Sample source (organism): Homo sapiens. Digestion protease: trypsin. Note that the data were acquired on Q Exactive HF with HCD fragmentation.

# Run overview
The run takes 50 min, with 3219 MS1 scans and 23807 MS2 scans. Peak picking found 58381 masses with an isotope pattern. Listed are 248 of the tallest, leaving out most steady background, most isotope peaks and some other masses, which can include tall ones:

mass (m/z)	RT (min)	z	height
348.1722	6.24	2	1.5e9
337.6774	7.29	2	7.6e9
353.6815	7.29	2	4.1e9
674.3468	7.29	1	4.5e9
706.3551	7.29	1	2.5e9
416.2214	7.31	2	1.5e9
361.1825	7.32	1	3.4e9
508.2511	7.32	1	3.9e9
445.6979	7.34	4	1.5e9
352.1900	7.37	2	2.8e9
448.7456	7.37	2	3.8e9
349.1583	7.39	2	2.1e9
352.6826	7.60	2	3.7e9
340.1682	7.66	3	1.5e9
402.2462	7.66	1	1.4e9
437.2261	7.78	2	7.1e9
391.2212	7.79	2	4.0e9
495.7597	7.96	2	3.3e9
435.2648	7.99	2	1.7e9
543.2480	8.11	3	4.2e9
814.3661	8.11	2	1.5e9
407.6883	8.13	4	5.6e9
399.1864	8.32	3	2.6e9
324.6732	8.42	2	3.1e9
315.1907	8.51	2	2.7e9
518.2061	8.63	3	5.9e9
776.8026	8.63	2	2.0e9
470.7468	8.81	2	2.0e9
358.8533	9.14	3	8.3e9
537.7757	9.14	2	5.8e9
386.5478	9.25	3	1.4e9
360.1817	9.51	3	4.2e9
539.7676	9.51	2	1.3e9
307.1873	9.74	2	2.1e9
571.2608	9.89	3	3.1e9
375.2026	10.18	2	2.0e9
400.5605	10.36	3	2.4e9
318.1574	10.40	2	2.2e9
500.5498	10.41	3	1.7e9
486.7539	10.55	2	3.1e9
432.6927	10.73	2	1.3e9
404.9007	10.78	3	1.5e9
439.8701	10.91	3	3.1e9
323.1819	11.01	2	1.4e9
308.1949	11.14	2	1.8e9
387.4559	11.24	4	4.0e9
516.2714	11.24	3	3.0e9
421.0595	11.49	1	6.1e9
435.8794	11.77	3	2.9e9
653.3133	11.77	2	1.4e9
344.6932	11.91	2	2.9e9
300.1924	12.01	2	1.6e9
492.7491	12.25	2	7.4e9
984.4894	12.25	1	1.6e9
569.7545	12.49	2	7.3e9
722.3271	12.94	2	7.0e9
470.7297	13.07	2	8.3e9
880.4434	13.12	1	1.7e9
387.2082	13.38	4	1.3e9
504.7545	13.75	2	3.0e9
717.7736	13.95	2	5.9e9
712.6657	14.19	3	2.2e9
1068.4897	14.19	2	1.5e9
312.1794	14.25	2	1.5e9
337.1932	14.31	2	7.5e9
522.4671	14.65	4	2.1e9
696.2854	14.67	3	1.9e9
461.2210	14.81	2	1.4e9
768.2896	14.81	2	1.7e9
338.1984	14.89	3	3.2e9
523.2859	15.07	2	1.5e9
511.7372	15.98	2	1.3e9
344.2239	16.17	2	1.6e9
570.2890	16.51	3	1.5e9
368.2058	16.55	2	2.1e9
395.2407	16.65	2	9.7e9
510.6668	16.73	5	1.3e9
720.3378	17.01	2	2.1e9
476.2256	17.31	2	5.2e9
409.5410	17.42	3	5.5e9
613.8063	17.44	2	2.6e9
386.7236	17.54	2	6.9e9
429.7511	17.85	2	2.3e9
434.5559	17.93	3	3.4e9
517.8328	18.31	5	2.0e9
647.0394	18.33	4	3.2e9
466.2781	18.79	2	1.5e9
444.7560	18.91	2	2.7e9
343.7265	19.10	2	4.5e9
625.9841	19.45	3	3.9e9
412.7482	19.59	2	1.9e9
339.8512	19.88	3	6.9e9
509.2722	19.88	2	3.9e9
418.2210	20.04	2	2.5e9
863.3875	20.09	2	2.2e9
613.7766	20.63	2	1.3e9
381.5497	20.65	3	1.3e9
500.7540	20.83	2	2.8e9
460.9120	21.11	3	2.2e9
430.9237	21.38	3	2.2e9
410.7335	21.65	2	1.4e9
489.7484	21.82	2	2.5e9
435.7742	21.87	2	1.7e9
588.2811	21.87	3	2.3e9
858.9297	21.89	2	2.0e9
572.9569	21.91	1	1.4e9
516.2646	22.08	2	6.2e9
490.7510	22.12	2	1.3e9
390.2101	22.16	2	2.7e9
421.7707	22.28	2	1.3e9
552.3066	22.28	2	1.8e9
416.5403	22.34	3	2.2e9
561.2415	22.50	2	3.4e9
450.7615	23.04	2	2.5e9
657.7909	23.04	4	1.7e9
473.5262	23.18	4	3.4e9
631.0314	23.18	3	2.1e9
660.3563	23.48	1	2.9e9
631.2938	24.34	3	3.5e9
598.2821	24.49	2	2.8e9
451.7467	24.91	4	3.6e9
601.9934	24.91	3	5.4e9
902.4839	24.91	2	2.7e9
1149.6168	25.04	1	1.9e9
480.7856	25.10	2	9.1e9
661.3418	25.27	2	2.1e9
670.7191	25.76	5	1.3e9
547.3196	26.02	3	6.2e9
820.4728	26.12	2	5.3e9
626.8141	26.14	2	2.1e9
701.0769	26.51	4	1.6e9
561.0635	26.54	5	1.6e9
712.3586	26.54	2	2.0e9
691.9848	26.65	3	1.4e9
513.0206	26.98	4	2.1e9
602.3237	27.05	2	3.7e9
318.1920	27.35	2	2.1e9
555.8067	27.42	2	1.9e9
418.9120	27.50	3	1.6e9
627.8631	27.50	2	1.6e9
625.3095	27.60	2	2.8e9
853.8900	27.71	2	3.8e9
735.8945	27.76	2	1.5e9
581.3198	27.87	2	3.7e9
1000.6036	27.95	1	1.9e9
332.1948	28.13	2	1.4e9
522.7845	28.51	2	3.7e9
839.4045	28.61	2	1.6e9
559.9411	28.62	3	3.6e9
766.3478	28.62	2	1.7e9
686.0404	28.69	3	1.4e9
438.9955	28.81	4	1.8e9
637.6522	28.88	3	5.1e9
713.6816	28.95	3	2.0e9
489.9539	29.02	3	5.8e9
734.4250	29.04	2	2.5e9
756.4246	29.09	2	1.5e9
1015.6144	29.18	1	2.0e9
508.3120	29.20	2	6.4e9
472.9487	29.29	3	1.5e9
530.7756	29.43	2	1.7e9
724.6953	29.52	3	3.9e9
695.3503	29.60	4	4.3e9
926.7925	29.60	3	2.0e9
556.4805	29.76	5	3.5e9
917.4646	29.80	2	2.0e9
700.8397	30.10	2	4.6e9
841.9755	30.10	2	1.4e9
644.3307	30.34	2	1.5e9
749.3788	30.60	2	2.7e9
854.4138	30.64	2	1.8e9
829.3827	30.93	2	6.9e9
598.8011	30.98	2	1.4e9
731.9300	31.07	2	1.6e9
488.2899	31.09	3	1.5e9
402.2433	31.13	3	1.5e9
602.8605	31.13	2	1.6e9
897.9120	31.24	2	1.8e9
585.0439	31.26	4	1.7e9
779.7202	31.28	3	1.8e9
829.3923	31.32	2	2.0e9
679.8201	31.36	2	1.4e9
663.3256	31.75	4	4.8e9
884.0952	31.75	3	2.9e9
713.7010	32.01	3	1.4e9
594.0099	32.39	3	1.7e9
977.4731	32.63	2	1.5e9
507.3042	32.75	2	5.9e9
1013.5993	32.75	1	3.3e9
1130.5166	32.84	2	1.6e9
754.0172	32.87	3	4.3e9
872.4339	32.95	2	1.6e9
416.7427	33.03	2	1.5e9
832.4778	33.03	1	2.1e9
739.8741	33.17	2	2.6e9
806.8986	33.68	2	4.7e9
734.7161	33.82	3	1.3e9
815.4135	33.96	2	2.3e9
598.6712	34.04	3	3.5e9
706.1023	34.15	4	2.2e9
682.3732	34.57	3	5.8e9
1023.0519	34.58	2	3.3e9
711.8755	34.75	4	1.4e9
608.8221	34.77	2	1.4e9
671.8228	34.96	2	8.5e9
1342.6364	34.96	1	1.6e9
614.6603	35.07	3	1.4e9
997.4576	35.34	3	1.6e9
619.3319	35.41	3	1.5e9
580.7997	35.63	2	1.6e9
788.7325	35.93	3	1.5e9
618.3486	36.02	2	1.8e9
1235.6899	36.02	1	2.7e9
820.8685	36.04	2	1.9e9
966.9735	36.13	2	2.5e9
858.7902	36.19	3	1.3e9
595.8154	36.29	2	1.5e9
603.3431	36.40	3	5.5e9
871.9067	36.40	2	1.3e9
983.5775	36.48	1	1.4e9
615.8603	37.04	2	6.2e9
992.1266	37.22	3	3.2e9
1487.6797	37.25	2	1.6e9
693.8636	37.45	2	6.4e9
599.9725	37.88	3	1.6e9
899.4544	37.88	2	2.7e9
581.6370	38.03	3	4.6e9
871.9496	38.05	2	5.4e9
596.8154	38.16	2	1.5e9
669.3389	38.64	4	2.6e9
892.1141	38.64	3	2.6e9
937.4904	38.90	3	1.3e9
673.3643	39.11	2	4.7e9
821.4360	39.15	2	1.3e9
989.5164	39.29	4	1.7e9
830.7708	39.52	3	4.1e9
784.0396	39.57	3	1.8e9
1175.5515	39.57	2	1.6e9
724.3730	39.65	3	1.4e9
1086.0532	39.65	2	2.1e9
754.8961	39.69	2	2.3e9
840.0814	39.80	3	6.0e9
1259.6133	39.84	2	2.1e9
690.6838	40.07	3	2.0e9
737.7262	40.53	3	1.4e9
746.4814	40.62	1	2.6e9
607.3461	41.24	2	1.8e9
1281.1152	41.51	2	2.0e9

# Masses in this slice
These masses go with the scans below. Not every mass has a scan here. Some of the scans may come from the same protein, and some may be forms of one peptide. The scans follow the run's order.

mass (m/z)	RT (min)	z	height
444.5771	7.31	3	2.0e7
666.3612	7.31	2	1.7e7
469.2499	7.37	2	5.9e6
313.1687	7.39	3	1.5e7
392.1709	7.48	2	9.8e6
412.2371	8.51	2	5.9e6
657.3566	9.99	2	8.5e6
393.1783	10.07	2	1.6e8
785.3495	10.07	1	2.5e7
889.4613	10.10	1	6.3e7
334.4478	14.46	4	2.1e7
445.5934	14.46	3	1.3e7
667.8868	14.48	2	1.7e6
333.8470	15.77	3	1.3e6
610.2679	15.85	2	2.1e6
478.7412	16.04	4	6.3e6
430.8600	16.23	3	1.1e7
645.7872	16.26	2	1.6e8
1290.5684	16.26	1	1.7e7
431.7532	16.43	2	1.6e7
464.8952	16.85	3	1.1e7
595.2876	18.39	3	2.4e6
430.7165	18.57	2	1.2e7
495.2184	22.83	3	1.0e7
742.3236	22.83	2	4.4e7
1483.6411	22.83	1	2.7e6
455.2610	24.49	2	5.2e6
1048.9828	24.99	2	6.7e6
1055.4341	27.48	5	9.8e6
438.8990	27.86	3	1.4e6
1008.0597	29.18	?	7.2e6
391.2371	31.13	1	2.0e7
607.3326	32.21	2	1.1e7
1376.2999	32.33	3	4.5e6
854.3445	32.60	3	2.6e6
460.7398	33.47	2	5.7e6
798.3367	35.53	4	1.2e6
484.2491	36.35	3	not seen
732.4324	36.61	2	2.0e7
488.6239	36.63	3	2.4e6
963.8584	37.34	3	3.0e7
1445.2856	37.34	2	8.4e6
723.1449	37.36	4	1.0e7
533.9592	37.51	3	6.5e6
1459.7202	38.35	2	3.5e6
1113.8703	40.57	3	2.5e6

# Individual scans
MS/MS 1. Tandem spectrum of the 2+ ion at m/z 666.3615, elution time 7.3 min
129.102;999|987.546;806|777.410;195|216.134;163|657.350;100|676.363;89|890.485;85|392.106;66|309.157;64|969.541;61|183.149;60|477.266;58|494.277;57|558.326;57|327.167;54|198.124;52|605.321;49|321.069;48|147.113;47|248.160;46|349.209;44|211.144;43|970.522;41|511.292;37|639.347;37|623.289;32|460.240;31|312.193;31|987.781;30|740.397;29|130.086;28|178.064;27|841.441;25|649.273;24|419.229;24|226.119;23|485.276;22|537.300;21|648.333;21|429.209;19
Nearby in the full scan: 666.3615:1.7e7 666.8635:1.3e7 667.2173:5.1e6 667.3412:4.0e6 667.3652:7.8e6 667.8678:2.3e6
Identified fragments: y(1)-18 = 129.10 | y(1)-17 = 130.09 | y(1) = 147.11 | PL-28 internal = 183.15 | SK-18 internal = 198.12 | PL internal = 211.14 | SK internal = 216.13 | y(2) = 248.16 | PLT internal = 312.19 | b(3)-18 = 327.17 | y(3) = 349.21 | b(8)-18^2 = 419.23 | TAQQ internal = 429.21 | y(4)-17 = 460.24 | y(4) = 477.27 | y(9)-18^2 = 485.28 | y(9)^2 = 494.28 | b(5)-18 = 537.30 | y(10)^2 = 558.33 | y(5) = 605.32 | PLTAQQ internal = 639.35 | prec-18^2 = 657.35 | y(6) = 676.36 | y(7) = 777.41 | y(9)-18 = 969.54 | y(9)-17 = 970.52 | y(9) = 987.55
Best match: ESKPLTAQQTTK (0.99)
Source protein: Fibronectin (FN1, P02751)

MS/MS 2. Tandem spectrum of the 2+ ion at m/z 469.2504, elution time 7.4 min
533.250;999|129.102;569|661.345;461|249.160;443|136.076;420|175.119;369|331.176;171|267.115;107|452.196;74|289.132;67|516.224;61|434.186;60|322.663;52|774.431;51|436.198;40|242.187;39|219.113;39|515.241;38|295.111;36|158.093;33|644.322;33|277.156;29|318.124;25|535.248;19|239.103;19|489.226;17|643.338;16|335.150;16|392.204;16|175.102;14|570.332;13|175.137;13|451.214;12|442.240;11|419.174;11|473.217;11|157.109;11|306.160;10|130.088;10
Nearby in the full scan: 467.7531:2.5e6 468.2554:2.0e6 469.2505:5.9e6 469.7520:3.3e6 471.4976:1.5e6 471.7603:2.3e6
Identified fragments: imm(Y) = 136.08 | y(1)-18 = 157.11 | y(1)-17 = 158.09 | y(1) = 175.12 | IK internal = 242.19 | a(2) = 249.16 | b(2) = 277.16 | y(2)-17 = 318.12 | y(5)-17^2 = 322.66 | y(5)^2 = 331.18 | y(2) = 335.15 | y(3)-17 = 419.17 | y(3) = 436.20 | y(4)-18 = 515.24 | y(4)-17 = 516.22 | y(4) = 533.25 | y(5)-18 = 643.34 | y(5)-17 = 644.32 | y(5) = 661.35 | y(6) = 774.43
Best match: YIKPTC[+57.0215]R (0.99)
Source protein: Carboxypeptidase B2 (CPB2, Q96IY4)

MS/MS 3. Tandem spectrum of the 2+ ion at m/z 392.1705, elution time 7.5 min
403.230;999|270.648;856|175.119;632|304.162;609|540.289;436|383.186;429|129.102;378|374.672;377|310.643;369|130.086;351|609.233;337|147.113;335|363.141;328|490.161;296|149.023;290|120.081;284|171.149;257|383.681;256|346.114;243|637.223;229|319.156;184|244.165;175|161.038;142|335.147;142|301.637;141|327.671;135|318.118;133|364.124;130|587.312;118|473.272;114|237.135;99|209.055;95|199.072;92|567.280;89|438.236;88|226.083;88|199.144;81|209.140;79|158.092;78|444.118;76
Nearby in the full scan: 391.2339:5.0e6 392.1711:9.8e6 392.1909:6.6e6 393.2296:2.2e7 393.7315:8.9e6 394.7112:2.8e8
Identified fragments: imm(F) = 120.08 | y(1)-18 = 129.10 | y(1)-17 = 130.09 | y(1) = 147.11 | y(4) = 438.24 | b(5) = 490.16 | y(5) = 567.28 | a(6) = 609.23 | b(6) = 637.22
Best match: M[+15.9949]S[-18.0106]ESGFK (0.85)
Source protein: Fibronectin (FN1, P02751)

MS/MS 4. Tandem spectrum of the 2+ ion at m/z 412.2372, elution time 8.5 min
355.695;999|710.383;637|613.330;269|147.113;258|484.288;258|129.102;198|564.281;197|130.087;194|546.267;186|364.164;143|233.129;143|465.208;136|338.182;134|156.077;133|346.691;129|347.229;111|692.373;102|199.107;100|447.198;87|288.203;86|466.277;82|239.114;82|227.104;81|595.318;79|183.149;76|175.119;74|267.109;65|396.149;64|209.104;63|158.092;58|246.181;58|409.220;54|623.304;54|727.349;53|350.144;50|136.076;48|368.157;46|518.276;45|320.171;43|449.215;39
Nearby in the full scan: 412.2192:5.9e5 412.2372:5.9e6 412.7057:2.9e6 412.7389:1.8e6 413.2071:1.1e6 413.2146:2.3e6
Identified fragments: y(1)-18 = 129.10 | y(1)-17 = 130.09 | y(1) = 147.11 | a(2) = 183.15 | PE-28 internal = 199.11 | PE internal = 227.10 | HT internal = 239.11 | y(2) = 246.18 | EH internal = 267.11 | HTV-18 internal = 320.17 | HTV internal = 338.18 | y(6)-18^2 = 346.69 | y(3) = 347.23 | EHT-18 internal = 350.14 | y(6)^2 = 355.70 | PEH internal = 364.16 | EHT internal = 368.16 | PEHT internal = 465.21 | y(4)-18 = 466.28 | y(4) = 484.29 | PEHTV internal = 564.28 | y(5)-18 = 595.32 | y(5) = 613.33 | y(6)-18 = 692.37 | y(6) = 710.38
Best match: LPEHTVK (0.99)
Source protein: Vitamin D-binding protein (GC, P02774)

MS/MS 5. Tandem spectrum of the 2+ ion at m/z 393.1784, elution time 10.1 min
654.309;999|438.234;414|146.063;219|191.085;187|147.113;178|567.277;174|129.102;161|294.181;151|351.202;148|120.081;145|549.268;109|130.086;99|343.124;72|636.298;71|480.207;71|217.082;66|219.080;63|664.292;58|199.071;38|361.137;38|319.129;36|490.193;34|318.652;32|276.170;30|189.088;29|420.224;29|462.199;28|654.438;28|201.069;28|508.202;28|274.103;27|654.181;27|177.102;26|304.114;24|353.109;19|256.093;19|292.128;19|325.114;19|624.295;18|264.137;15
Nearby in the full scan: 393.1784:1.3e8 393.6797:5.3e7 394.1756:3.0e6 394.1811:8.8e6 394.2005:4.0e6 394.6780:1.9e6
Against scan 3, this peptide measures about 2.02 Da heavier. The peaks in common include scan 3's y(1), y(4) and y(5).
Identified fragments: imm(F) = 120.08 | y(1)-18 = 129.10 | y(1)-17 = 130.09 | y(1) = 147.11 | SE-28 internal = 189.09 | a(2) = 191.09 | SE-18 internal = 199.07 | b(2)-18 = 201.07 | SE internal = 217.08 | b(2) = 219.08 | ESG-18 internal = 256.09 | ESG internal = 274.10 | y(2)-18 = 276.17 | SGF internal = 292.13 | y(2) = 294.18 | SES internal = 304.11 | y(6)-18^2 = 318.65 | y(3) = 351.20 | SESG internal = 361.14 | y(4)-18 = 420.22 | y(4) = 438.23 | y(5)-18 = 549.27 | y(5) = 567.28 | y(6)-18 = 636.30 | y(6) = 654.31
Best match: MSESGFK (0.99)
Source protein: Fibronectin (FN1, P02751)

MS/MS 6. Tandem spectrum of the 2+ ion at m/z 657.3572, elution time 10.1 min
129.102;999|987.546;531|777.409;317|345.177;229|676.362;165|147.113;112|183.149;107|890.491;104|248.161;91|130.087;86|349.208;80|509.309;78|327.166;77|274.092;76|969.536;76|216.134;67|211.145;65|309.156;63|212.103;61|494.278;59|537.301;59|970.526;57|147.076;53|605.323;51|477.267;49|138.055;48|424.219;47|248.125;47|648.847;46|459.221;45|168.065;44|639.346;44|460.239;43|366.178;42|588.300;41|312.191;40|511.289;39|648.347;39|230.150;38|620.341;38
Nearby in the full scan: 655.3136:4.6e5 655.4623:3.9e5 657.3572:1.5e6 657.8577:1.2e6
Identified fragments: y(1)-18 = 129.10 | y(1)-17 = 130.09 | y(1) = 147.11 | PL-28 internal = 183.15 | PL internal = 211.15 | y(2)-18 = 230.15 | y(2) = 248.16 | b(3)-18 = 309.16 | PLT internal = 312.19 | b(3) = 327.17 | y(3) = 349.21 | b(4) = 424.22 | QQTT internal = 459.22 | y(4)-17 = 460.24 | y(4) = 477.27 | y(9)^2 = 494.28 | a(5) = 509.31 | PLTAQ internal = 511.29 | b(5) = 537.30 | y(5)-17 = 588.30 | y(5) = 605.32 | b(6)-18 = 620.34 | PLTAQQ internal = 639.35 | prec-18^2 = 648.35 | prec-17^2 = 648.85 | y(6) = 676.36 | y(7) = 777.41 | y(8) = 890.49 | y(9)-18 = 969.54 | y(9)-17 = 970.53 | y(9) = 987.55
Best match: ES[-18.0106]KPLTAQQTTK (0.45) or E[-18.0106]SKPLTAQQTTK (0.40)
Source protein: Fibronectin (FN1, P02751)

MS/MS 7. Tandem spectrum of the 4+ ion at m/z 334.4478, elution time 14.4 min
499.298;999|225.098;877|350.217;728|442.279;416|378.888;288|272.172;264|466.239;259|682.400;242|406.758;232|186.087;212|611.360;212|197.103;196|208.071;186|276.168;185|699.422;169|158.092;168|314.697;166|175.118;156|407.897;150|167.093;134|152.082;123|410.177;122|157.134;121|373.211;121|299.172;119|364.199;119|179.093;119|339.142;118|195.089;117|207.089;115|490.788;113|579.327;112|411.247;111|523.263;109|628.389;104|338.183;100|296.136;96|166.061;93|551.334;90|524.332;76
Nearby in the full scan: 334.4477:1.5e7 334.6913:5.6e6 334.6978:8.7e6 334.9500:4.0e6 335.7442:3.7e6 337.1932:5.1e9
Identified fragments: y(1)-17 = 158.09 | y(1) = 175.12 | NA internal = 186.09 | SH-28 internal = 197.10 | SH-18 internal = 207.09 | SH internal = 225.10 | y(2) = 272.17 | NAI internal = 299.17 | y(5)^2 = 314.70 | b(3) = 338.18 | SHN internal = 339.14 | y(6)^2 = 350.22 | y(10)^3 = 378.89 | y(7)^2 = 406.76 | y(11)^3 = 407.90 | SHNA internal = 410.18 | y(3)-17 = 411.25 | y(8)^2 = 442.28 | y(9)-17^2 = 490.79 | y(9)^2 = 499.30 | b(5) = 523.26 | y(4)-17 = 524.33 | y(5)-17 = 611.36 | y(5) = 628.39 | y(6)-17 = 682.40 | y(6) = 699.42
Best match: LSHNAIASLRPR (0.99)
Source protein: Insulin-like growth factor-binding protein complex acid labile subunit (IGFALS, P35858)

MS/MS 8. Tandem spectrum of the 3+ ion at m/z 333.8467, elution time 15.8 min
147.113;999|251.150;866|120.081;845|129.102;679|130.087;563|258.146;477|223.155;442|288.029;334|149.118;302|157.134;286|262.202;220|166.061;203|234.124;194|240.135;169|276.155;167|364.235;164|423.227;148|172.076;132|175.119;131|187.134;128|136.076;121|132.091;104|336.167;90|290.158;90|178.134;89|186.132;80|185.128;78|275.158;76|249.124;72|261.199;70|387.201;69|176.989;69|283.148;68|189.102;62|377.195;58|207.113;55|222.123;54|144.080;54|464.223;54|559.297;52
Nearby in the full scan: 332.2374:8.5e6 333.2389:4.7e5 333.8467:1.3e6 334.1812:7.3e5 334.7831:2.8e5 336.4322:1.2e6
Identified fragments: imm(F) = 120.08 | y(1)-18 = 129.10 | y(1)-17 = 130.09 | y(1) = 147.11 | a(2) = 223.16 | b(2) = 251.15 | y(2)-18 = 258.15 | y(2) = 276.16 | b(3) = 364.24 | y(3) = 423.23 | b(6)-18 = 559.30
Best match: IHIGSS[-18.0106]FEK (0.45) or IHIGS[-18.0106]SFEK (0.45)
Source protein: Carboxypeptidase B2 (CPB2, Q96IY4)

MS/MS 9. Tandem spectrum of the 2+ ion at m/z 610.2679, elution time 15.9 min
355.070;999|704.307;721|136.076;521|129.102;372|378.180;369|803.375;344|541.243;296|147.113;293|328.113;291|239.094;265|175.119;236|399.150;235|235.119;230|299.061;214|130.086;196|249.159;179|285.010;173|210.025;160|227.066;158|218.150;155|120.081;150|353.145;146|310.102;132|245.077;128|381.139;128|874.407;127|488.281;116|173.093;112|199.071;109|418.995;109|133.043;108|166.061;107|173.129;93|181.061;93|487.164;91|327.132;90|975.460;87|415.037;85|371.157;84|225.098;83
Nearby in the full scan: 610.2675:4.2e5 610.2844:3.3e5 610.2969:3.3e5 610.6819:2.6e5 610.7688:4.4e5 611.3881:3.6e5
Identified fragments: y(1)-18 = 129.10 | y(1)-17 = 130.09 | imm(C(cam)) = 133.04 | imm(Y) = 136.08 | y(1) = 147.11 | TA internal = 173.09 | y(2) = 218.15 | b(2)-18 = 227.07 | b(2) = 245.08 | YY internal = 327.13 | b(3)-18 = 328.11 | y(3) = 378.18 | b(4)-18 = 399.15 | YYC[+57.0215] internal = 487.16 | y(4) = 541.24 | y(5) = 704.31 | y(6) = 803.38 | y(7) = 874.41 | y(8) = 975.46
Best match: EDTAVYYC[+57.0215]AK (0.99)
Source protein: Immunoglobulin heavy variable 3-23 (IGHV3-23, P01764) (or a close relative)

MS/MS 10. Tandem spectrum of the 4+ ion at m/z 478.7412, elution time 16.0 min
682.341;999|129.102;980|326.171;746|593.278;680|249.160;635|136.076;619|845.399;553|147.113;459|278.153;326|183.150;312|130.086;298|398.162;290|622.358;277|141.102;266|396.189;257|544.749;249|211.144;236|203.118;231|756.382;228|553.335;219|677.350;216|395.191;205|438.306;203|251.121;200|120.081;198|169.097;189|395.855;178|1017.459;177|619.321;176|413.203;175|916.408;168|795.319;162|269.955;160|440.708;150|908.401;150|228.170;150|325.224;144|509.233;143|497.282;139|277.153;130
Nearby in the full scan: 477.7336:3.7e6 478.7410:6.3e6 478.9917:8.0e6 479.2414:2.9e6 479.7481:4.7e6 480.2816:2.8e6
Identified fragments: y(1)-18 = 129.10 | y(1)-17 = 130.09 | y(1) = 147.11 | b(2)-17 = 211.14 | b(2) = 228.17 | y(2) = 278.15 | b(3) = 325.22 | PLD internal = 326.17 | y(10)^3 = 395.86 | y(10)^3 iso1 = 396.19 | PLDS internal = 413.20 | b(4) = 438.31 | y(8)^2 = 509.23 | y(9)^2 = 544.75 | b(5) = 553.34 | y(10)^2 = 593.28 | y(5) = 619.32 | b(6)-18 = 622.36 | y(6) = 756.38 | y(7) = 916.41 | y(8) = 1017.46
Best match: KVPLDSSPATC[+57.0215]HNNIMK (0.99)
Source protein: von Willebrand factor (VWF, P04275)

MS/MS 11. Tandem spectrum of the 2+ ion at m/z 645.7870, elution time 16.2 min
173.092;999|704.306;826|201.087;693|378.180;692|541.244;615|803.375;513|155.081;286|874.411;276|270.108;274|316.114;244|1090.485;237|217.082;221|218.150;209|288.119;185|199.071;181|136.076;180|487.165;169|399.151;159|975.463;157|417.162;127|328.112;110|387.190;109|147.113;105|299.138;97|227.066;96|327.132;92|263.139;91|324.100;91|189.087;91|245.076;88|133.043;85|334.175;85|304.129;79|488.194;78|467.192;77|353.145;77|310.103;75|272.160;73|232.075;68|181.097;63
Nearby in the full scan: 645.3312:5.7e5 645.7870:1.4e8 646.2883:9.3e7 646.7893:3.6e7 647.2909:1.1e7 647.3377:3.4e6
Compared with scan 9, the neutral mass is about 71.04 Da heavier. Recurring here: scan 9's y(1), y(2), y(3), y(4), y(5), y(6), y(7) and y(8). Moved by the same mass: that scan's b(2) to 316.11 (b(3) here).
Identified fragments: imm(C(cam)) = 133.04 | imm(Y) = 136.08 | y(1) = 147.11 | a(2) = 173.09 | DT-28 internal = 189.09 | DT-18 internal = 199.07 | b(2) = 201.09 | DT internal = 217.08 | y(2) = 218.15 | ED-18 internal = 227.07 | C[+57.0215]A internal = 232.08 | ED internal = 245.08 | VY internal = 263.14 | TAV internal = 272.16 | a(3) = 288.12 | YY-28 internal = 299.14 | b(3) = 316.11 | YC[+57.0215] internal = 324.10 | YY internal = 327.13 | AVY internal = 334.18 | y(3) = 378.18 | DTAV internal = 387.19 | b(4)-18 = 399.15 | b(4) = 417.16 | YYC[+57.0215] internal = 487.17 | b(5) = 488.19 | y(4) = 541.24 | y(5) = 704.31 | y(6) = 803.38 | y(7) = 874.41 | y(8) = 975.46 | y(9) = 1090.49
Best match: AEDTAVYYC[+57.0215]AK (0.99)
Source protein: Immunoglobulin heavy variable 3-23 (IGHV3-23, P01764) (or a close relative)

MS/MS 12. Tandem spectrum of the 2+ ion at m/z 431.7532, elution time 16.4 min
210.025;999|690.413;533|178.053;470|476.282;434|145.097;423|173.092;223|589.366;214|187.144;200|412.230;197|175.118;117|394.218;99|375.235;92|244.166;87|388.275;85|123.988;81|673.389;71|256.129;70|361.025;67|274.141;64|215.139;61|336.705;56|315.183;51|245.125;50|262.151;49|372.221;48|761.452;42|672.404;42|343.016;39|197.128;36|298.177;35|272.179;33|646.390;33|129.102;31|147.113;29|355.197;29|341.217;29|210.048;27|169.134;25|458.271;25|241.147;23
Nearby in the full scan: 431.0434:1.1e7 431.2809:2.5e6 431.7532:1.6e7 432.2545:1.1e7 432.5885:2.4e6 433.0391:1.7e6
Identified fragments: a(2) = 145.10 | b(2) = 173.09 | y(1) = 175.12 | TL-28 internal = 187.14 | TL-18 internal = 197.13 | TL internal = 215.14 | y(2)-17 = 245.13 | b(3)-18 = 256.13 | y(2) = 262.15 | b(3) = 274.14 | y(6)-18^2 = 336.71 | y(7)-18^2 = 372.22 | y(3) = 375.24 | y(4)-18 = 458.27 | y(4) = 476.28 | y(5) = 589.37 | y(6)-18 = 672.40 | y(6)-17 = 673.39 | y(6) = 690.41 | y(7) = 761.45
Best match: TATLTISR (0.99)
Source protein: Immunoglobulin lambda variable 3-21 (IGLV3-21, P80748) (or a close relative)

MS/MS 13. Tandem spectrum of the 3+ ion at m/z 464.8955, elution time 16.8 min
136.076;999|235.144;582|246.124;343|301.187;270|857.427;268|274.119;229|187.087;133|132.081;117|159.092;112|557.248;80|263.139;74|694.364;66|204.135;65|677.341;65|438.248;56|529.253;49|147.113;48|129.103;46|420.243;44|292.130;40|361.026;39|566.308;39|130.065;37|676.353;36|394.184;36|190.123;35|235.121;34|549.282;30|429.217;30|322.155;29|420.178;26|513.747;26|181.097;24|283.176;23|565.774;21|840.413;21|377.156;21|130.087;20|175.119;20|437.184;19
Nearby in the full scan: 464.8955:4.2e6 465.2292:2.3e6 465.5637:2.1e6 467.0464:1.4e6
Identified fragments: y(1)-18 = 129.10 | y(1)-17 = 130.09 | imm(Y) = 136.08 | y(1) = 147.11 | imm(W) = 159.09 | y(2) = 204.14 | HP internal = 235.12 | a(2) = 235.14 | SW-28 internal = 246.12 | b(2) = 263.14 | SW internal = 274.12 | y(3)-18 = 283.18 | YQ internal = 292.13 | y(3) = 301.19 | QQH internal = 394.18 | y(7)^2 = 429.22 | SWY internal = 437.18 | y(4) = 438.25 | y(8)-17^2 = 513.75 | y(5)-17 = 549.28 | YQQH internal = 557.25 | y(9)^2 = 565.77 | y(5) = 566.31 | y(6)-17 = 677.34 | y(6) = 694.36 | y(7) = 857.43
Best match: YVSWYQQHPGK (0.99)
Source protein: Immunoglobulin lambda variable 2-11 (IGLV2-11, P01706) (or a close relative)

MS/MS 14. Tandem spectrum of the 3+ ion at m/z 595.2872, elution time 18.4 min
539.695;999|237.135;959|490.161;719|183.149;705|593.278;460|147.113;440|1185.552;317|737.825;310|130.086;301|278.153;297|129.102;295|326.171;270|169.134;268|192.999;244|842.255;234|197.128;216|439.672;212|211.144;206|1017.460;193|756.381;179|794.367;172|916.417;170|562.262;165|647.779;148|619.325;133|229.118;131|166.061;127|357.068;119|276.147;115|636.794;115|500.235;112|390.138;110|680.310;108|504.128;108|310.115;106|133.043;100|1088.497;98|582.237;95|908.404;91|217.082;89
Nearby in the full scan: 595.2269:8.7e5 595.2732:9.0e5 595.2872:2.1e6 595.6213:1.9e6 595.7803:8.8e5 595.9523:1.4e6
Relative to scan 10, the neutral mass is about 128.10 Da lighter. Recurring here: that scan's y(1), y(2), y(5), y(6), y(7), y(8) and y(10)^2. Shifted by that mass: scan 10's b(3) to 197.13 (b(2) here).
Identified fragments: y(1)-18 = 129.10 | y(1)-17 = 130.09 | imm(C(cam)) = 133.04 | y(1) = 147.11 | a(2) = 169.13 | b(2) = 197.13 | y(2) = 278.15 | PLD internal = 326.17 | PLDSS internal = 500.24 | y(15)^3 = 562.26 | y(10)^2 = 593.28 | y(5) = 619.33 | y(11)^2 = 636.79 | y(12)^2 = 680.31 | y(13)^2 = 737.83 | y(6) = 756.38 | y(14)^2 = 794.37 | y(7) = 916.42 | y(8) = 1017.46 | y(9) = 1088.50 | y(10) = 1185.55
Best match: VPLDSSPATC[+57.0215]HNNIMK (0.99)
Source protein: von Willebrand factor (VWF, P04275)

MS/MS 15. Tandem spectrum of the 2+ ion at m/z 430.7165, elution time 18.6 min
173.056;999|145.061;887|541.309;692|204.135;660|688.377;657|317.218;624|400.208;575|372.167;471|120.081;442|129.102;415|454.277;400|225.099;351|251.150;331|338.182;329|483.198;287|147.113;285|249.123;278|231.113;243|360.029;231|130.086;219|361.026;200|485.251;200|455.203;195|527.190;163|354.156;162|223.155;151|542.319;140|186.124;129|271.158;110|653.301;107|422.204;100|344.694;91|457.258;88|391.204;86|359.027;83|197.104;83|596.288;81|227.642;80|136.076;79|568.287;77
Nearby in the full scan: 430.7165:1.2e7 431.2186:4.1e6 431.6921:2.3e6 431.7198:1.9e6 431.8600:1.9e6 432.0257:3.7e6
Identified fragments: imm(F) = 120.08 | y(1)-18 = 129.10 | y(1)-17 = 130.09 | a(1) = 145.06 | y(1) = 147.11 | b(1) = 173.06 | y(2)-18 = 186.12 | SH-28 internal = 197.10 | y(2) = 204.14 | HL-28 internal = 223.16 | SH internal = 225.10 | y(4)^2 = 227.64 | HL internal = 251.15 | y(5)^2 = 271.16 | y(3) = 317.22 | SHL internal = 338.18 | y(6)^2 = 344.69 | FSH-18 internal = 354.16 | FSH internal = 372.17 | prec-17^2 = 422.20 | y(4) = 454.28 | FSHL internal = 485.25 | y(5) = 541.31 | y(6) = 688.38
Best match: [+43.0058]-EFSHLGK (0.90)
Source protein: Vitamin D-binding protein (GC, P02774)

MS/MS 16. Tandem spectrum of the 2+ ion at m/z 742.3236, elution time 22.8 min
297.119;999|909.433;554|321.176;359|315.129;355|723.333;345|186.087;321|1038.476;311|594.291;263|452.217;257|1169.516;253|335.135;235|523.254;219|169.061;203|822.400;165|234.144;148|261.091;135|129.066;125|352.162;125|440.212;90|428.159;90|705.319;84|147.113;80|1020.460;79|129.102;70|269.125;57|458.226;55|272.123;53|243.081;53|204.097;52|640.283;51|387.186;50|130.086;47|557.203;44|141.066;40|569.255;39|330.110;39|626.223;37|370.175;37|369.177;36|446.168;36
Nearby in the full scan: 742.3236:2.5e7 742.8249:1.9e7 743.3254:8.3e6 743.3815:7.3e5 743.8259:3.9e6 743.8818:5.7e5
Identified fragments: y(1)-18 = 129.10 | y(1)-17 = 130.09 | y(1) = 147.11 | b(2)-18 = 169.06 | GQ internal = 186.09 | y(2) = 234.14 | ME-18 internal = 243.08 | ME internal = 261.09 | EAA internal = 272.12 | b(3)-18 = 297.12 | b(3) = 315.13 | y(3) = 321.18 | SVEA internal = 387.19 | b(4)-18 = 428.16 | b(4) = 446.17 | y(4) = 452.22 | y(5) = 523.25 | b(5)-18 = 557.20 | y(6) = 594.29 | y(12)-18^2 = 640.28 | y(7)-18 = 705.32 | y(7) = 723.33 | y(8) = 822.40 | y(9) = 909.43 | y(10)-18 = 1020.46 | y(10) = 1038.48 | y(11) = 1169.52
Best match: EGQMESVEAAMSSK (0.99)
Source protein: Thyroxine-binding globulin (SERPINA7, P05543)

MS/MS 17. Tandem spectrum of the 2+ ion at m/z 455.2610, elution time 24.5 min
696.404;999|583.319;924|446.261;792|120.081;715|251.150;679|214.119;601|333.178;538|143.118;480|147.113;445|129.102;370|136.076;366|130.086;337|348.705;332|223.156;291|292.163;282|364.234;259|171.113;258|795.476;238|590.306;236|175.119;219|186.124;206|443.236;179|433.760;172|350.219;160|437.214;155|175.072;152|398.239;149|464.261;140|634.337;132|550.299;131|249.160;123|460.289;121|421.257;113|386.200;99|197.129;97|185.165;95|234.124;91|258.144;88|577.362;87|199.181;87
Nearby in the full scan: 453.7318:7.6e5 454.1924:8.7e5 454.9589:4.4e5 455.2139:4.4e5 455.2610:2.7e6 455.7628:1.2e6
Identified fragments: y(1)-18 = 129.10 | y(1)-17 = 130.09 | IG-28 internal = 143.12 | y(1) = 147.11 | IG internal = 171.11 | a(2) = 186.12 | b(2) = 214.12 | LH-28 internal = 223.16 | LH internal = 251.15 | y(2)-18 = 258.14 | y(5)^2 = 292.16 | y(3) = 333.18 | y(6)^2 = 348.71 | VLH internal = 350.22 | LHI internal = 364.23 | y(7)^2 = 398.24 | LHIG internal = 421.26 | HIGE internal = 437.21 | y(4) = 446.26 | b(4) = 464.26 | y(5) = 583.32 | y(6) = 696.40 | y(7) = 795.48
Best match: [+43.0058]-AVLHIGEK (0.90)
Source protein: Thyroxine-binding globulin (SERPINA7, P05543)

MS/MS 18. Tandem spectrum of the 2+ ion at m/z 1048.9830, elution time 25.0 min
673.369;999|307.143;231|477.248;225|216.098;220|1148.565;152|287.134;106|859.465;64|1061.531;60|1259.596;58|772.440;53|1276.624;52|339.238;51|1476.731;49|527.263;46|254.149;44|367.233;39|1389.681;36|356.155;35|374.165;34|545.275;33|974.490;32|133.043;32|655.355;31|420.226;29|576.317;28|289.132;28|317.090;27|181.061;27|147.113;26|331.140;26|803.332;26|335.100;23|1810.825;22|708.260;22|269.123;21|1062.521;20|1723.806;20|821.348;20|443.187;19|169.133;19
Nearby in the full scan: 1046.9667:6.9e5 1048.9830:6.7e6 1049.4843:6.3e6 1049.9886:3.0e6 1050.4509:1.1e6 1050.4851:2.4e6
Identified fragments: imm(C(cam)) = 133.04 | y(1) = 147.11 | b(2) = 216.10 | PVG internal = 254.15 | b(3)-18 = 269.12 | b(3) = 287.13 | y(2)-18 = 289.13 | y(2) = 307.14 | SSC[+57.0215]-18 internal = 317.09 | SSC[+57.0215] internal = 335.10 | b(4)-18 = 356.16 | PVGL internal = 367.23 | b(4) = 374.17 | y(3) = 420.23 | b(5)-18 = 443.19 | y(4) = 477.25 | PVGLC[+57.0215] internal = 527.26 | y(5) = 576.32 | y(6) = 673.37 | b(7) = 708.26 | y(7) = 772.44 | b(8)-18 = 803.33 | b(8) = 821.35 | y(8) = 859.47 | y(9) = 974.49 | y(10) = 1061.53 | y(11) = 1148.57 | y(12)-17 = 1259.60 | y(12) = 1276.62 | y(14) = 1476.73 | y(16) = 1723.81 | y(17) = 1810.83
Best match: SQASSC[+57.0215]SLQSSDSVPVGLC[+57.0215]K (0.99)
Source protein: Fetuin-B (FETUB, Q9UGM5)

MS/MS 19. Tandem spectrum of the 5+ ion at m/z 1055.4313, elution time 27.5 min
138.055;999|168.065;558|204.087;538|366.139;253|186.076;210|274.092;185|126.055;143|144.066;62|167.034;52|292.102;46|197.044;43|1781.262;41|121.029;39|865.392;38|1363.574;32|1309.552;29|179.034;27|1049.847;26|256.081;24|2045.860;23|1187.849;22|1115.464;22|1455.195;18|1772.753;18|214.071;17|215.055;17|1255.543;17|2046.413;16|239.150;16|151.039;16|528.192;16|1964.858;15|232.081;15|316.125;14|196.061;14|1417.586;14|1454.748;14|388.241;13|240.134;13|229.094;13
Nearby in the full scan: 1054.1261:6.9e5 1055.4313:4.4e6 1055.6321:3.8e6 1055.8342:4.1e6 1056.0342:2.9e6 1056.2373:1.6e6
Identified fragments: no ion series assigned
Best match: no peptide assigned

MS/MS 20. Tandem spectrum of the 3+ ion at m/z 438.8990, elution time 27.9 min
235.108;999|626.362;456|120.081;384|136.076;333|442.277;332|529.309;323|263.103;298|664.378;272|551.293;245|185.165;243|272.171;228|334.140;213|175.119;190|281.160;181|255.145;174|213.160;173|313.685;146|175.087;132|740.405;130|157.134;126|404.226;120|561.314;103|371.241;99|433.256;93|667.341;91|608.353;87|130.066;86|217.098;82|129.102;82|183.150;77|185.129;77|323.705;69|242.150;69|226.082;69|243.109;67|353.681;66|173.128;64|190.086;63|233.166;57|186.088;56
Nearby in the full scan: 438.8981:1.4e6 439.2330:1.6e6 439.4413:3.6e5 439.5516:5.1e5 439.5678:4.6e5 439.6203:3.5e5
Identified fragments: imm(F) = 120.08 | AL-28 internal = 157.13 | y(1) = 175.12 | AL internal = 185.13 | a(2) = 235.11 | LQ internal = 242.15 | QN internal = 243.11 | y(2)-17 = 255.15 | b(2) = 263.10 | y(2) = 272.17 | y(6)^2 = 313.69 | b(3) = 334.14 | y(3) = 371.24 | y(4) = 442.28 | y(5) = 529.31 | y(6)-18 = 608.35 | y(6) = 626.36 | y(7) = 740.41
Best match: DFALQNPSAVPR (0.99)
Source protein: Insulin-like growth factor-binding protein complex acid labile subunit (IGFALS, P35858)

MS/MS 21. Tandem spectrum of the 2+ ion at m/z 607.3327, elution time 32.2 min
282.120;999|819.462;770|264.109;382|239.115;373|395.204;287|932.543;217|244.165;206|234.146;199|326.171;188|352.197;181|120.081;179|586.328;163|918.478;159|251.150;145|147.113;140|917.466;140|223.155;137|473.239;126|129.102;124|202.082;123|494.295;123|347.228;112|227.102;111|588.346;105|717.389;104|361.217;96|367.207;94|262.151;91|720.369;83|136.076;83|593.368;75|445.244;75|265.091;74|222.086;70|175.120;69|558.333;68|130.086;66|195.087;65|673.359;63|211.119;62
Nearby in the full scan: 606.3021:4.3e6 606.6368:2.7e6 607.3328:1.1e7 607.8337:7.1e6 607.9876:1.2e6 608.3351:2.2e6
Identified fragments: imm(F) = 120.08 | y(1)-18 = 129.10 | y(1)-17 = 130.09 | y(1) = 147.11 | HL-28 internal = 223.16 | PE internal = 227.10 | y(2) = 234.15 | HL internal = 251.15 | b(2)-18 = 264.11 | b(2) = 282.12 | PEV internal = 326.17 | y(3) = 347.23 | a(3) = 367.21 | b(3) = 395.20 | PEVF internal = 473.24 | y(4) = 494.30 | y(5) = 593.37 | PEVFLS internal = 673.36 | b(6) = 720.37 | y(7) = 819.46 | y(8) = 932.54
Best match: [+43.0058]-THLPEVFLSK (0.85)
Source protein: Vitamin D-binding protein (GC, P02774)

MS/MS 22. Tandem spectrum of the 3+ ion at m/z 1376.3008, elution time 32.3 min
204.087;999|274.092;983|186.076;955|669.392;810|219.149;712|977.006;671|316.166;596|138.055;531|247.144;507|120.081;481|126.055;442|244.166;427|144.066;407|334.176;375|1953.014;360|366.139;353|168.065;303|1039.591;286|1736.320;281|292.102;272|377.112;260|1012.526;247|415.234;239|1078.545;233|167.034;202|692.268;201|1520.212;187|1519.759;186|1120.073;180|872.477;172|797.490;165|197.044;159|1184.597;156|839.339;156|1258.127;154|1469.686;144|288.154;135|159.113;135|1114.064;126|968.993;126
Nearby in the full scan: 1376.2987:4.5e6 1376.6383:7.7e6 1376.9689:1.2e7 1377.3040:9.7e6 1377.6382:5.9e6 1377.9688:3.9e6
Identified fragments: no ion series assigned
Best match: no peptide assigned

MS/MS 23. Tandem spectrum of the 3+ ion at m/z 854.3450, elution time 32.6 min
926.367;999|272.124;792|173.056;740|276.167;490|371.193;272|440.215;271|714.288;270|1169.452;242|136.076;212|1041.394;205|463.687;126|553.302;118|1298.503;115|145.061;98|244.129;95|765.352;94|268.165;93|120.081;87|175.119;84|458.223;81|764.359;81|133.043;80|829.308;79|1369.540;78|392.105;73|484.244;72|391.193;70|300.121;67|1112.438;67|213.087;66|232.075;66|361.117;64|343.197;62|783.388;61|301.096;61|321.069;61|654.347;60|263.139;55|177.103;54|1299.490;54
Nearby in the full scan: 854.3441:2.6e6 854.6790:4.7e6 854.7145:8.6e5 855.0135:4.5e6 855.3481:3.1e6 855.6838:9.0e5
Identified fragments: imm(C(cam)) = 133.04 | imm(Y) = 136.08 | a(1) = 145.06 | b(1) = 173.06 | y(1) = 175.12 | DP internal = 213.09 | AC[+57.0215] internal = 232.08 | a(2) = 244.13 | b(2) = 272.12 | y(2) = 276.17 | C[+57.0215]C[+57.0215] internal = 321.07 | a(3) = 343.20 | EAC[+57.0215] internal = 361.12 | b(3) = 371.19 | y(3) = 391.19 | AC[+57.0215]C[+57.0215] internal = 392.11 | b(4)-18 = 440.22 | b(4) = 458.22 | y(7)^2 = 463.69 | b(5)-18 = 553.30 | b(6)-18 = 654.35 | y(5) = 714.29 | b(7)-18 = 783.39 | y(6) = 829.31 | y(7) = 926.37 | y(8) = 1041.39 | y(9) = 1112.44 | y(10) = 1169.45 | y(11) = 1298.50 | y(12) = 1369.54
Best match: [+43.0058]-EVVSLTEAC[+57.0215]C[+57.0215]AEGADPDC[+57.0215]YDTR (0.90)
Source protein: Vitamin D-binding protein (GC, P02774)

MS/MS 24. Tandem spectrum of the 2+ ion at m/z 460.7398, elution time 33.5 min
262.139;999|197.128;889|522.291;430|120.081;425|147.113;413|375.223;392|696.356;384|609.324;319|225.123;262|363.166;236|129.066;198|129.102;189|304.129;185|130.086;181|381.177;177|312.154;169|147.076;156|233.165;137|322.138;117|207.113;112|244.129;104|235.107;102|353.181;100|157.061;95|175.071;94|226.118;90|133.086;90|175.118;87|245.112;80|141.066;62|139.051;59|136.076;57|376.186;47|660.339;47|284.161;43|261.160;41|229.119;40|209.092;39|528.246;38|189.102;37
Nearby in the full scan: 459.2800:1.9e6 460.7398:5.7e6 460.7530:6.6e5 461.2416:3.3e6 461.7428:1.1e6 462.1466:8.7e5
Identified fragments: imm(F) = 120.08 | y(1)-18 = 129.10 | y(1)-17 = 130.09 | SS-28 internal = 147.08 | y(1) = 147.11 | SS-18 internal = 157.06 | SS internal = 175.07 | a(2) = 197.13 | b(2)-18 = 207.11 | b(2) = 225.12 | ID internal = 229.12 | FI-28 internal = 233.17 | SF internal = 235.11 | y(2)-18 = 244.13 | y(2)-17 = 245.11 | FI internal = 261.16 | y(2) = 262.14 | a(3) = 284.16 | SSF-18 internal = 304.13 | b(3) = 312.15 | SSF internal = 322.14 | y(3) = 375.22 | FID internal = 376.19 | b(4)-18 = 381.18 | y(4) = 522.29 | b(5)-18 = 528.25 | y(5) = 609.32 | y(6) = 696.36
Best match: [-18.0106]-ELSSFIDK (0.75)
Source protein: Vitamin D-binding protein (GC, P02774), if the peptide is right

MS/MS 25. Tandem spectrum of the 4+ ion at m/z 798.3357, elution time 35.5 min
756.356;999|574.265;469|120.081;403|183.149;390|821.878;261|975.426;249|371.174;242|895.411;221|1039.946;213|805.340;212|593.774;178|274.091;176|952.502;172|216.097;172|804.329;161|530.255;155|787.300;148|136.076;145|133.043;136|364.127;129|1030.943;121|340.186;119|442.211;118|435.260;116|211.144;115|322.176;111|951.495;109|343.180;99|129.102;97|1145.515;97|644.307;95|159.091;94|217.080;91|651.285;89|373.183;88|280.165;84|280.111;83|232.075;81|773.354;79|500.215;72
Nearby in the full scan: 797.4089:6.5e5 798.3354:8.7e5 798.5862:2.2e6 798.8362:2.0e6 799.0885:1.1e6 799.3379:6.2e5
Identified fragments: imm(F) = 120.08 | imm(C(cam)) = 133.04 | PI-28 internal = 183.15 | PI internal = 211.14 | b(2) = 216.10 | PIE-18 internal = 322.18 | PIE internal = 340.19 | C[+57.0215]PI internal = 371.17 | y(3)-98 = 373.18 | C[+57.0215]PIE internal = 500.22 | b(5) = 530.26 | y(10)-98^2 = 593.77 | b(6) = 644.31 | y(11)-98^2 = 651.29 | y(13)-98^2 = 756.36 | y(6)-98 = 773.35 | b(7)-17 = 787.30 | b(7) = 804.33 | y(13)^2 = 805.34 | y(14)-98^2 = 821.88 | y(15)-98^2 = 895.41 | y(16)-98^2 = 975.43 | y(17)-98^2 = 1039.95
Best match: TNTNVNC[+57.0215]PIEC[+57.0215]FMPLDVQADREDS[+79.9663]RE (0.98)
Source protein: Fibronectin (FN1, P02751)

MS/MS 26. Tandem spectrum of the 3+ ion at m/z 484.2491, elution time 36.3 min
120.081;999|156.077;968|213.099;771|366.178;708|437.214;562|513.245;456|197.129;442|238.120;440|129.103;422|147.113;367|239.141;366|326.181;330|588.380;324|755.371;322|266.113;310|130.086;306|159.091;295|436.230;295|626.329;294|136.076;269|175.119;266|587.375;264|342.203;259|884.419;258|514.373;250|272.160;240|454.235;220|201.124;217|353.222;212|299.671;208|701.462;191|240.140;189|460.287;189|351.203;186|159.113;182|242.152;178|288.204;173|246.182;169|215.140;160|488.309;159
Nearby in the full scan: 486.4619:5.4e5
Identified fragments: imm(F) = 120.08 | y(1) = 156.08 | a(2) = 201.12 | y(2) = 213.10 | LQ internal = 242.15 | y(3) = 326.18 | b(3) = 366.18 | y(4)-18 = 436.23 | y(4)-17 = 437.21 | y(4) = 454.24 | b(4) = 513.25 | b(5) = 626.33 | b(6) = 755.37 | b(7) = 884.42
Best match: DLHFLEELQLGH (0.99)
Source protein: Insulin-like growth factor-binding protein complex acid labile subunit (IGFALS, P35858)

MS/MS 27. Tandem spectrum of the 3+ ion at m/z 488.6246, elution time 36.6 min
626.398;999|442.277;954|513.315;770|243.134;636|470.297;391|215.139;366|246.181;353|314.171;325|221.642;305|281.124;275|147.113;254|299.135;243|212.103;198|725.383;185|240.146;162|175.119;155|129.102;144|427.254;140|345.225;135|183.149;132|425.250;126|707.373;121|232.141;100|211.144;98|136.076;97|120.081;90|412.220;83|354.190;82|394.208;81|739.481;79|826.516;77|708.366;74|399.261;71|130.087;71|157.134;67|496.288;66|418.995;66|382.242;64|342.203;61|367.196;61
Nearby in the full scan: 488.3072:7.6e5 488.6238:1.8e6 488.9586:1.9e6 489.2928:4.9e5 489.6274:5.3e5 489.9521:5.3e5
Identified fragments: y(1) = 175.12 | LP-28 internal = 183.15 | LP internal = 211.14 | PN internal = 212.10 | a(2) = 215.14 | y(4)^2 = 221.64 | y(2) = 232.14 | b(2) = 243.13 | PNS-18 internal = 281.12 | PNS internal = 299.14 | b(3) = 314.17 | y(3) = 345.23 | a(4) = 399.26 | LPNS internal = 412.22 | y(4)-17 = 425.25 | b(4) = 427.25 | y(4) = 442.28 | y(5)-17 = 496.29 | y(5) = 513.32 | y(6) = 626.40 | b(7)-18 = 707.37 | b(7) = 725.38 | y(7) = 739.48 | y(8) = 826.52
Best match: LEALPNSLLAPLGR (0.99)
Source protein: Insulin-like growth factor-binding protein complex acid labile subunit (IGFALS, P35858)

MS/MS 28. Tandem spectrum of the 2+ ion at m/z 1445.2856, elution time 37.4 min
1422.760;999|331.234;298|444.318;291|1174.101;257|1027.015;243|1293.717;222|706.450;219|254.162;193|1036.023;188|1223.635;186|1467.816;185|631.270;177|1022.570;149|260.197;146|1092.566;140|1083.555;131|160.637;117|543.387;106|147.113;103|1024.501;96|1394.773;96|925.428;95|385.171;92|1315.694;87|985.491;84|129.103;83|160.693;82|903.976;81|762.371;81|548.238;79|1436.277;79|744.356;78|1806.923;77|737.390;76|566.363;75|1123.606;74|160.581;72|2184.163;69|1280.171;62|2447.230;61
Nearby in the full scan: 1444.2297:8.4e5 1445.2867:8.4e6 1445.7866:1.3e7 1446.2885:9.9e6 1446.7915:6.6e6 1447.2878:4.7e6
Identified fragments: y(1)-18 = 129.10 | y(1) = 147.11 | b(2) = 254.16 | y(2) = 260.20 | y(3) = 331.23 | EPGT internal = 385.17 | y(4) = 444.32 | y(5) = 543.39 | PGTEY internal = 548.24 | y(6) = 706.45 | b(7) = 737.39 | b(19)^2 = 985.49 | b(10) = 1022.57 | b(20)-18^2 = 1027.02 | b(20)^2 = 1036.02 | b(21)-18^2 = 1083.56 | b(21)^2 = 1092.57 | b(11) = 1123.61 | b(22)^2 = 1174.10 | b(23)^2 = 1223.64 | b(24)^2 = 1280.17 | b(13) = 1293.72 | b(25)^2 = 1315.69 | a(14) = 1394.77 | b(14) = 1422.76 | prec-18^2 = 1436.28 | y(13) = 1467.82 | b(18) = 1806.92
Best match: PRPGVTEATITGLEPGTEYTIYVIALK (0.99)
Source protein: Fibronectin (FN1, P02751)

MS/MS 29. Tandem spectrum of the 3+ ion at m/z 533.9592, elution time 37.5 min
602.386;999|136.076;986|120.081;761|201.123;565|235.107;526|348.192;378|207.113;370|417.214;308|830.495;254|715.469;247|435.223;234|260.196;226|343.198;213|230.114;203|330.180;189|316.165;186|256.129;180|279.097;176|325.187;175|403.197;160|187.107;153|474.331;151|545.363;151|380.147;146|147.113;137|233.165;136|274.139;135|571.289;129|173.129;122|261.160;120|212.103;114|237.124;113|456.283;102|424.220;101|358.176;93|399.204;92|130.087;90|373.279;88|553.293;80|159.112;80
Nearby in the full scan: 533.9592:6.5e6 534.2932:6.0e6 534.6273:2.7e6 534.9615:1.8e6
Identified fragments: imm(F) = 120.08 | y(1)-17 = 130.09 | imm(Y) = 136.08 | y(1) = 147.11 | SI-28 internal = 173.13 | SI internal = 201.12 | a(2) = 207.11 | GAT-18 internal = 212.10 | GAT internal = 230.11 | b(2) = 235.11 | y(2) = 260.20 | YD internal = 279.10 | b(3)-18 = 330.18 | LGAT internal = 343.20 | b(3) = 348.19 | y(3) = 373.28 | TYD internal = 380.15 | b(4)-18 = 417.21 | b(4) = 435.22 | y(4) = 474.33 | y(5) = 545.36 | y(6) = 602.39 | y(7) = 715.47 | y(8) = 830.50
Best match: FSISATYDLGATLLK (0.99)
Source protein: Thyroxine-binding globulin (SERPINA7, P05543)

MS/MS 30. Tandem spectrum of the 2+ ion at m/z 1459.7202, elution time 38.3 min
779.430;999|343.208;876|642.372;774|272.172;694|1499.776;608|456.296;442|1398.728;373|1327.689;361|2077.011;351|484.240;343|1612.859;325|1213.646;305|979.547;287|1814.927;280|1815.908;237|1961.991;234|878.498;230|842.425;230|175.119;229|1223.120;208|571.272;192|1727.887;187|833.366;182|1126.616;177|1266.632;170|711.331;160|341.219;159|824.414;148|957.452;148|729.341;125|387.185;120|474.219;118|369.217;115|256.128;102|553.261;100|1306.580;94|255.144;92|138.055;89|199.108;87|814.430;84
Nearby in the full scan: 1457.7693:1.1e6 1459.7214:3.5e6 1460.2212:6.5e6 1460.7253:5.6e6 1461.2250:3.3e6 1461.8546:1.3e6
Identified fragments: y(1) = 175.12 | PT internal = 199.11 | y(2)-17 = 255.14 | PTG internal = 256.13 | y(2) = 272.17 | y(3) = 343.21 | b(4) = 387.19 | y(4) = 456.30 | b(5) = 474.22 | PTGID internal = 484.24 | b(6)-18 = 553.26 | b(6) = 571.27 | y(5) = 642.37 | b(8)-18 = 711.33 | b(8) = 729.34 | y(6) = 779.43 | a(9) = 814.43 | b(9)-18 = 824.41 | b(9) = 842.43 | y(7) = 878.50 | b(10) = 957.45 | y(8) = 979.55 | y(9) = 1126.62 | y(10) = 1213.65 | y(22)^2 = 1223.12 | y(23)^2 = 1266.63 | b(13) = 1306.58 | y(11) = 1327.69 | y(12) = 1398.73 | y(13) = 1499.78 | y(14) = 1612.86 | y(15) = 1727.89 | y(16) = 1814.93 | y(17) = 1961.99 | y(18) = 2077.01
Best match: TGLDSPTGIDFSDITANSFTVHWIAPR (0.99)
Source protein: Fibronectin (FN1, P02751)

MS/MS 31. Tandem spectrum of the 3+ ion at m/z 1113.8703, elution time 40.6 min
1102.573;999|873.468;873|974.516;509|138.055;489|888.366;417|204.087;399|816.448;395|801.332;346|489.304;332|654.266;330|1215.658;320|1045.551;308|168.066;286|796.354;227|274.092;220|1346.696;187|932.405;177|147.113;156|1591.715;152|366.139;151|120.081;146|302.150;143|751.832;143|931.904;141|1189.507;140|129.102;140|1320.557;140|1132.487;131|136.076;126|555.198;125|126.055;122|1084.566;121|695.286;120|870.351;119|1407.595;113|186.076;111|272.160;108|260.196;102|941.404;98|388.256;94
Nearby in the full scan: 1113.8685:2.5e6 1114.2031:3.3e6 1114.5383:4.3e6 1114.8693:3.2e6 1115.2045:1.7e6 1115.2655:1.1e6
Identified fragments: imm(F) = 120.08 | y(1)-18 = 129.10 | y(1) = 147.11 | y(2) = 260.20 | SLA internal = 272.16 | PFG internal = 302.15 | y(3) = 388.26 | y(4) = 489.30 | b(5) = 555.20 | b(6) = 654.27 | b(13)-18^2 = 695.29 | b(14)-18^2 = 751.83 | b(15)^2 = 796.35 | b(7) = 801.33 | y(7) = 816.45 | b(8)-18 = 870.35 | y(8) = 873.47 | b(8) = 888.37 | b(18)-18^2 = 931.90 | b(18)-17^2 = 932.41 | y(9) = 974.52 | y(10) = 1045.55 | y(11)-18 = 1084.57 | y(11) = 1102.57 | b(10) = 1132.49 | b(11) = 1189.51 | y(12) = 1215.66 | b(12) = 1320.56 | y(13) = 1346.70 | b(15) = 1591.72
Best match: HDGNMVFSPFGMSLAMTGLMLGATGPTETQIK (0.99)
Source protein: Protein Z-dependent protease inhibitor (SERPINA10, Q9UK55)

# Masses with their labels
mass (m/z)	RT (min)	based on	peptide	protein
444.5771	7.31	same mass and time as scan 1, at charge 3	ESKPLTAQQTTK	FN1
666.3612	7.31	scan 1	ESKPLTAQQTTK	FN1
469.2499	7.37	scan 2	YIKPTC[+57.0215]R	CPB2
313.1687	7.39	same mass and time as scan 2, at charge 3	YIKPTC[+57.0215]R	CPB2
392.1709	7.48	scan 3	M[+15.9949]S[-18.0106]ESGFK	FN1
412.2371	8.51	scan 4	LPEHTVK	GC
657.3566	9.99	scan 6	ES[-18.0106]KPLTAQQTTK (site uncertain)	FN1
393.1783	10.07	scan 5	MSESGFK	FN1
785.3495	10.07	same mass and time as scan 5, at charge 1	MSESGFK	FN1
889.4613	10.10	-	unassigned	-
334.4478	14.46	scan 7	LSHNAIASLRPR	IGFALS
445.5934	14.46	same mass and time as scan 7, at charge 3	LSHNAIASLRPR	IGFALS
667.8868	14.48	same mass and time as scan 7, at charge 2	LSHNAIASLRPR	IGFALS
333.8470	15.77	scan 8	IHIGSS[-18.0106]FEK (site uncertain)	CPB2
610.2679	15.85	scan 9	EDTAVYYC[+57.0215]AK	IGHV3-23 (or a close relative)
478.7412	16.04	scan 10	KVPLDSSPATC[+57.0215]HNNIMK	VWF
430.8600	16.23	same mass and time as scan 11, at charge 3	AEDTAVYYC[+57.0215]AK	IGHV3-23 (or a close relative)
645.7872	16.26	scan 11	AEDTAVYYC[+57.0215]AK	IGHV3-23 (or a close relative)
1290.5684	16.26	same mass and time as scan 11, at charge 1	AEDTAVYYC[+57.0215]AK	IGHV3-23 (or a close relative)
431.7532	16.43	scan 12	TATLTISR	IGLV3-21 (or a close relative)
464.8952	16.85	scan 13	YVSWYQQHPGK	IGLV2-11 (or a close relative)
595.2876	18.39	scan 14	VPLDSSPATC[+57.0215]HNNIMK	VWF
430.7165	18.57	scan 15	[+43.0058]-EFSHLGK	GC
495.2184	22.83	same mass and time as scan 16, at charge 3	EGQMESVEAAMSSK	SERPINA7
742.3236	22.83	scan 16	EGQMESVEAAMSSK	SERPINA7
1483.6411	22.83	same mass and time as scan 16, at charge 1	EGQMESVEAAMSSK	SERPINA7
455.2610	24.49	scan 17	[+43.0058]-AVLHIGEK	SERPINA7
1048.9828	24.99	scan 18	SQASSC[+57.0215]SLQSSDSVPVGLC[+57.0215]K	FETUB
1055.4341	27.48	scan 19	unassigned	-
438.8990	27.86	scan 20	DFALQNPSAVPR	IGFALS
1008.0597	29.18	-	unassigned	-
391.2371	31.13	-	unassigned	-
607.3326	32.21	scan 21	[+43.0058]-THLPEVFLSK	GC
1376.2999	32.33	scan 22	unassigned	-
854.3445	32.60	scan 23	[+43.0058]-EVVSLTEAC[+57.0215]C[+57.0215]AEGADPDC[+57.0215]YDTR	GC
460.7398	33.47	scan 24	[-18.0106]-ELSSFIDK (uncertain)	GC, if the peptide is right
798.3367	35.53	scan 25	TNTNVNC[+57.0215]PIEC[+57.0215]FMPLDVQADREDS[+79.9663]RE	FN1
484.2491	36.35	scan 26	DLHFLEELQLGH	IGFALS
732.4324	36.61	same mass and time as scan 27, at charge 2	LEALPNSLLAPLGR	IGFALS
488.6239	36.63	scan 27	LEALPNSLLAPLGR	IGFALS
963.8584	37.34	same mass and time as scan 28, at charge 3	PRPGVTEATITGLEPGTEYTIYVIALK	FN1
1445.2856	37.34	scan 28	PRPGVTEATITGLEPGTEYTIYVIALK	FN1
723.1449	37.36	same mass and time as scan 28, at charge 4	PRPGVTEATITGLEPGTEYTIYVIALK	FN1
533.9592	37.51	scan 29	FSISATYDLGATLLK	SERPINA7
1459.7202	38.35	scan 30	TGLDSPTGIDFSDITANSFTVHWIAPR	FN1
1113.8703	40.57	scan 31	HDGNMVFSPFGMSLAMTGLMLGATGPTETQIK	SERPINA10

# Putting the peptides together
- Scans 1, 3, 5, 6, 25, 28 and 30: 5 peptides of Fibronectin (FN1, P02751). These scans cover residues 985-996, 1447-1473, 2042-2068, 2315-2321 and 2452-2477 of its 2477 residues.
- Scans 2 and 8: 2 peptides of Carboxypeptidase B2 (CPB2, Q96IY4). These scans cover residues 147-155 and 400-406 of its 423 residues.
- Scans 4, 15, 21 and 23: 4 peptides of Vitamin D-binding protein (GC, P02774). These scans cover residues 31-37, 66-87, 278-284 and 354-363 of its 474 residues. Scan 24 may belong here too.
- Scans 7, 20, 26 and 27: 4 peptides of Insulin-like growth factor-binding protein complex acid labile subunit (IGFALS, P35858). These scans cover residues 297-308, 312-323, 494-507 and 549-560 of its 605 residues.
- Scans 9 and 11: 2 peptides of Immunoglobulin heavy variable 3-23 (IGHV3-23, P01764). These scans cover residues 107-117 of its 117 residues. Each could also come from a close relative.
- Scans 10 and 14: 2 peptides of von Willebrand factor (VWF, P04275). These scans cover residues 1036-1052 of its 2813 residues.
- Scans 16, 17 and 29: 3 peptides of Thyroxine-binding globulin (SERPINA7, P05543). These scans cover residues 274-287, 308-322 and 353-360 of its 415 residues.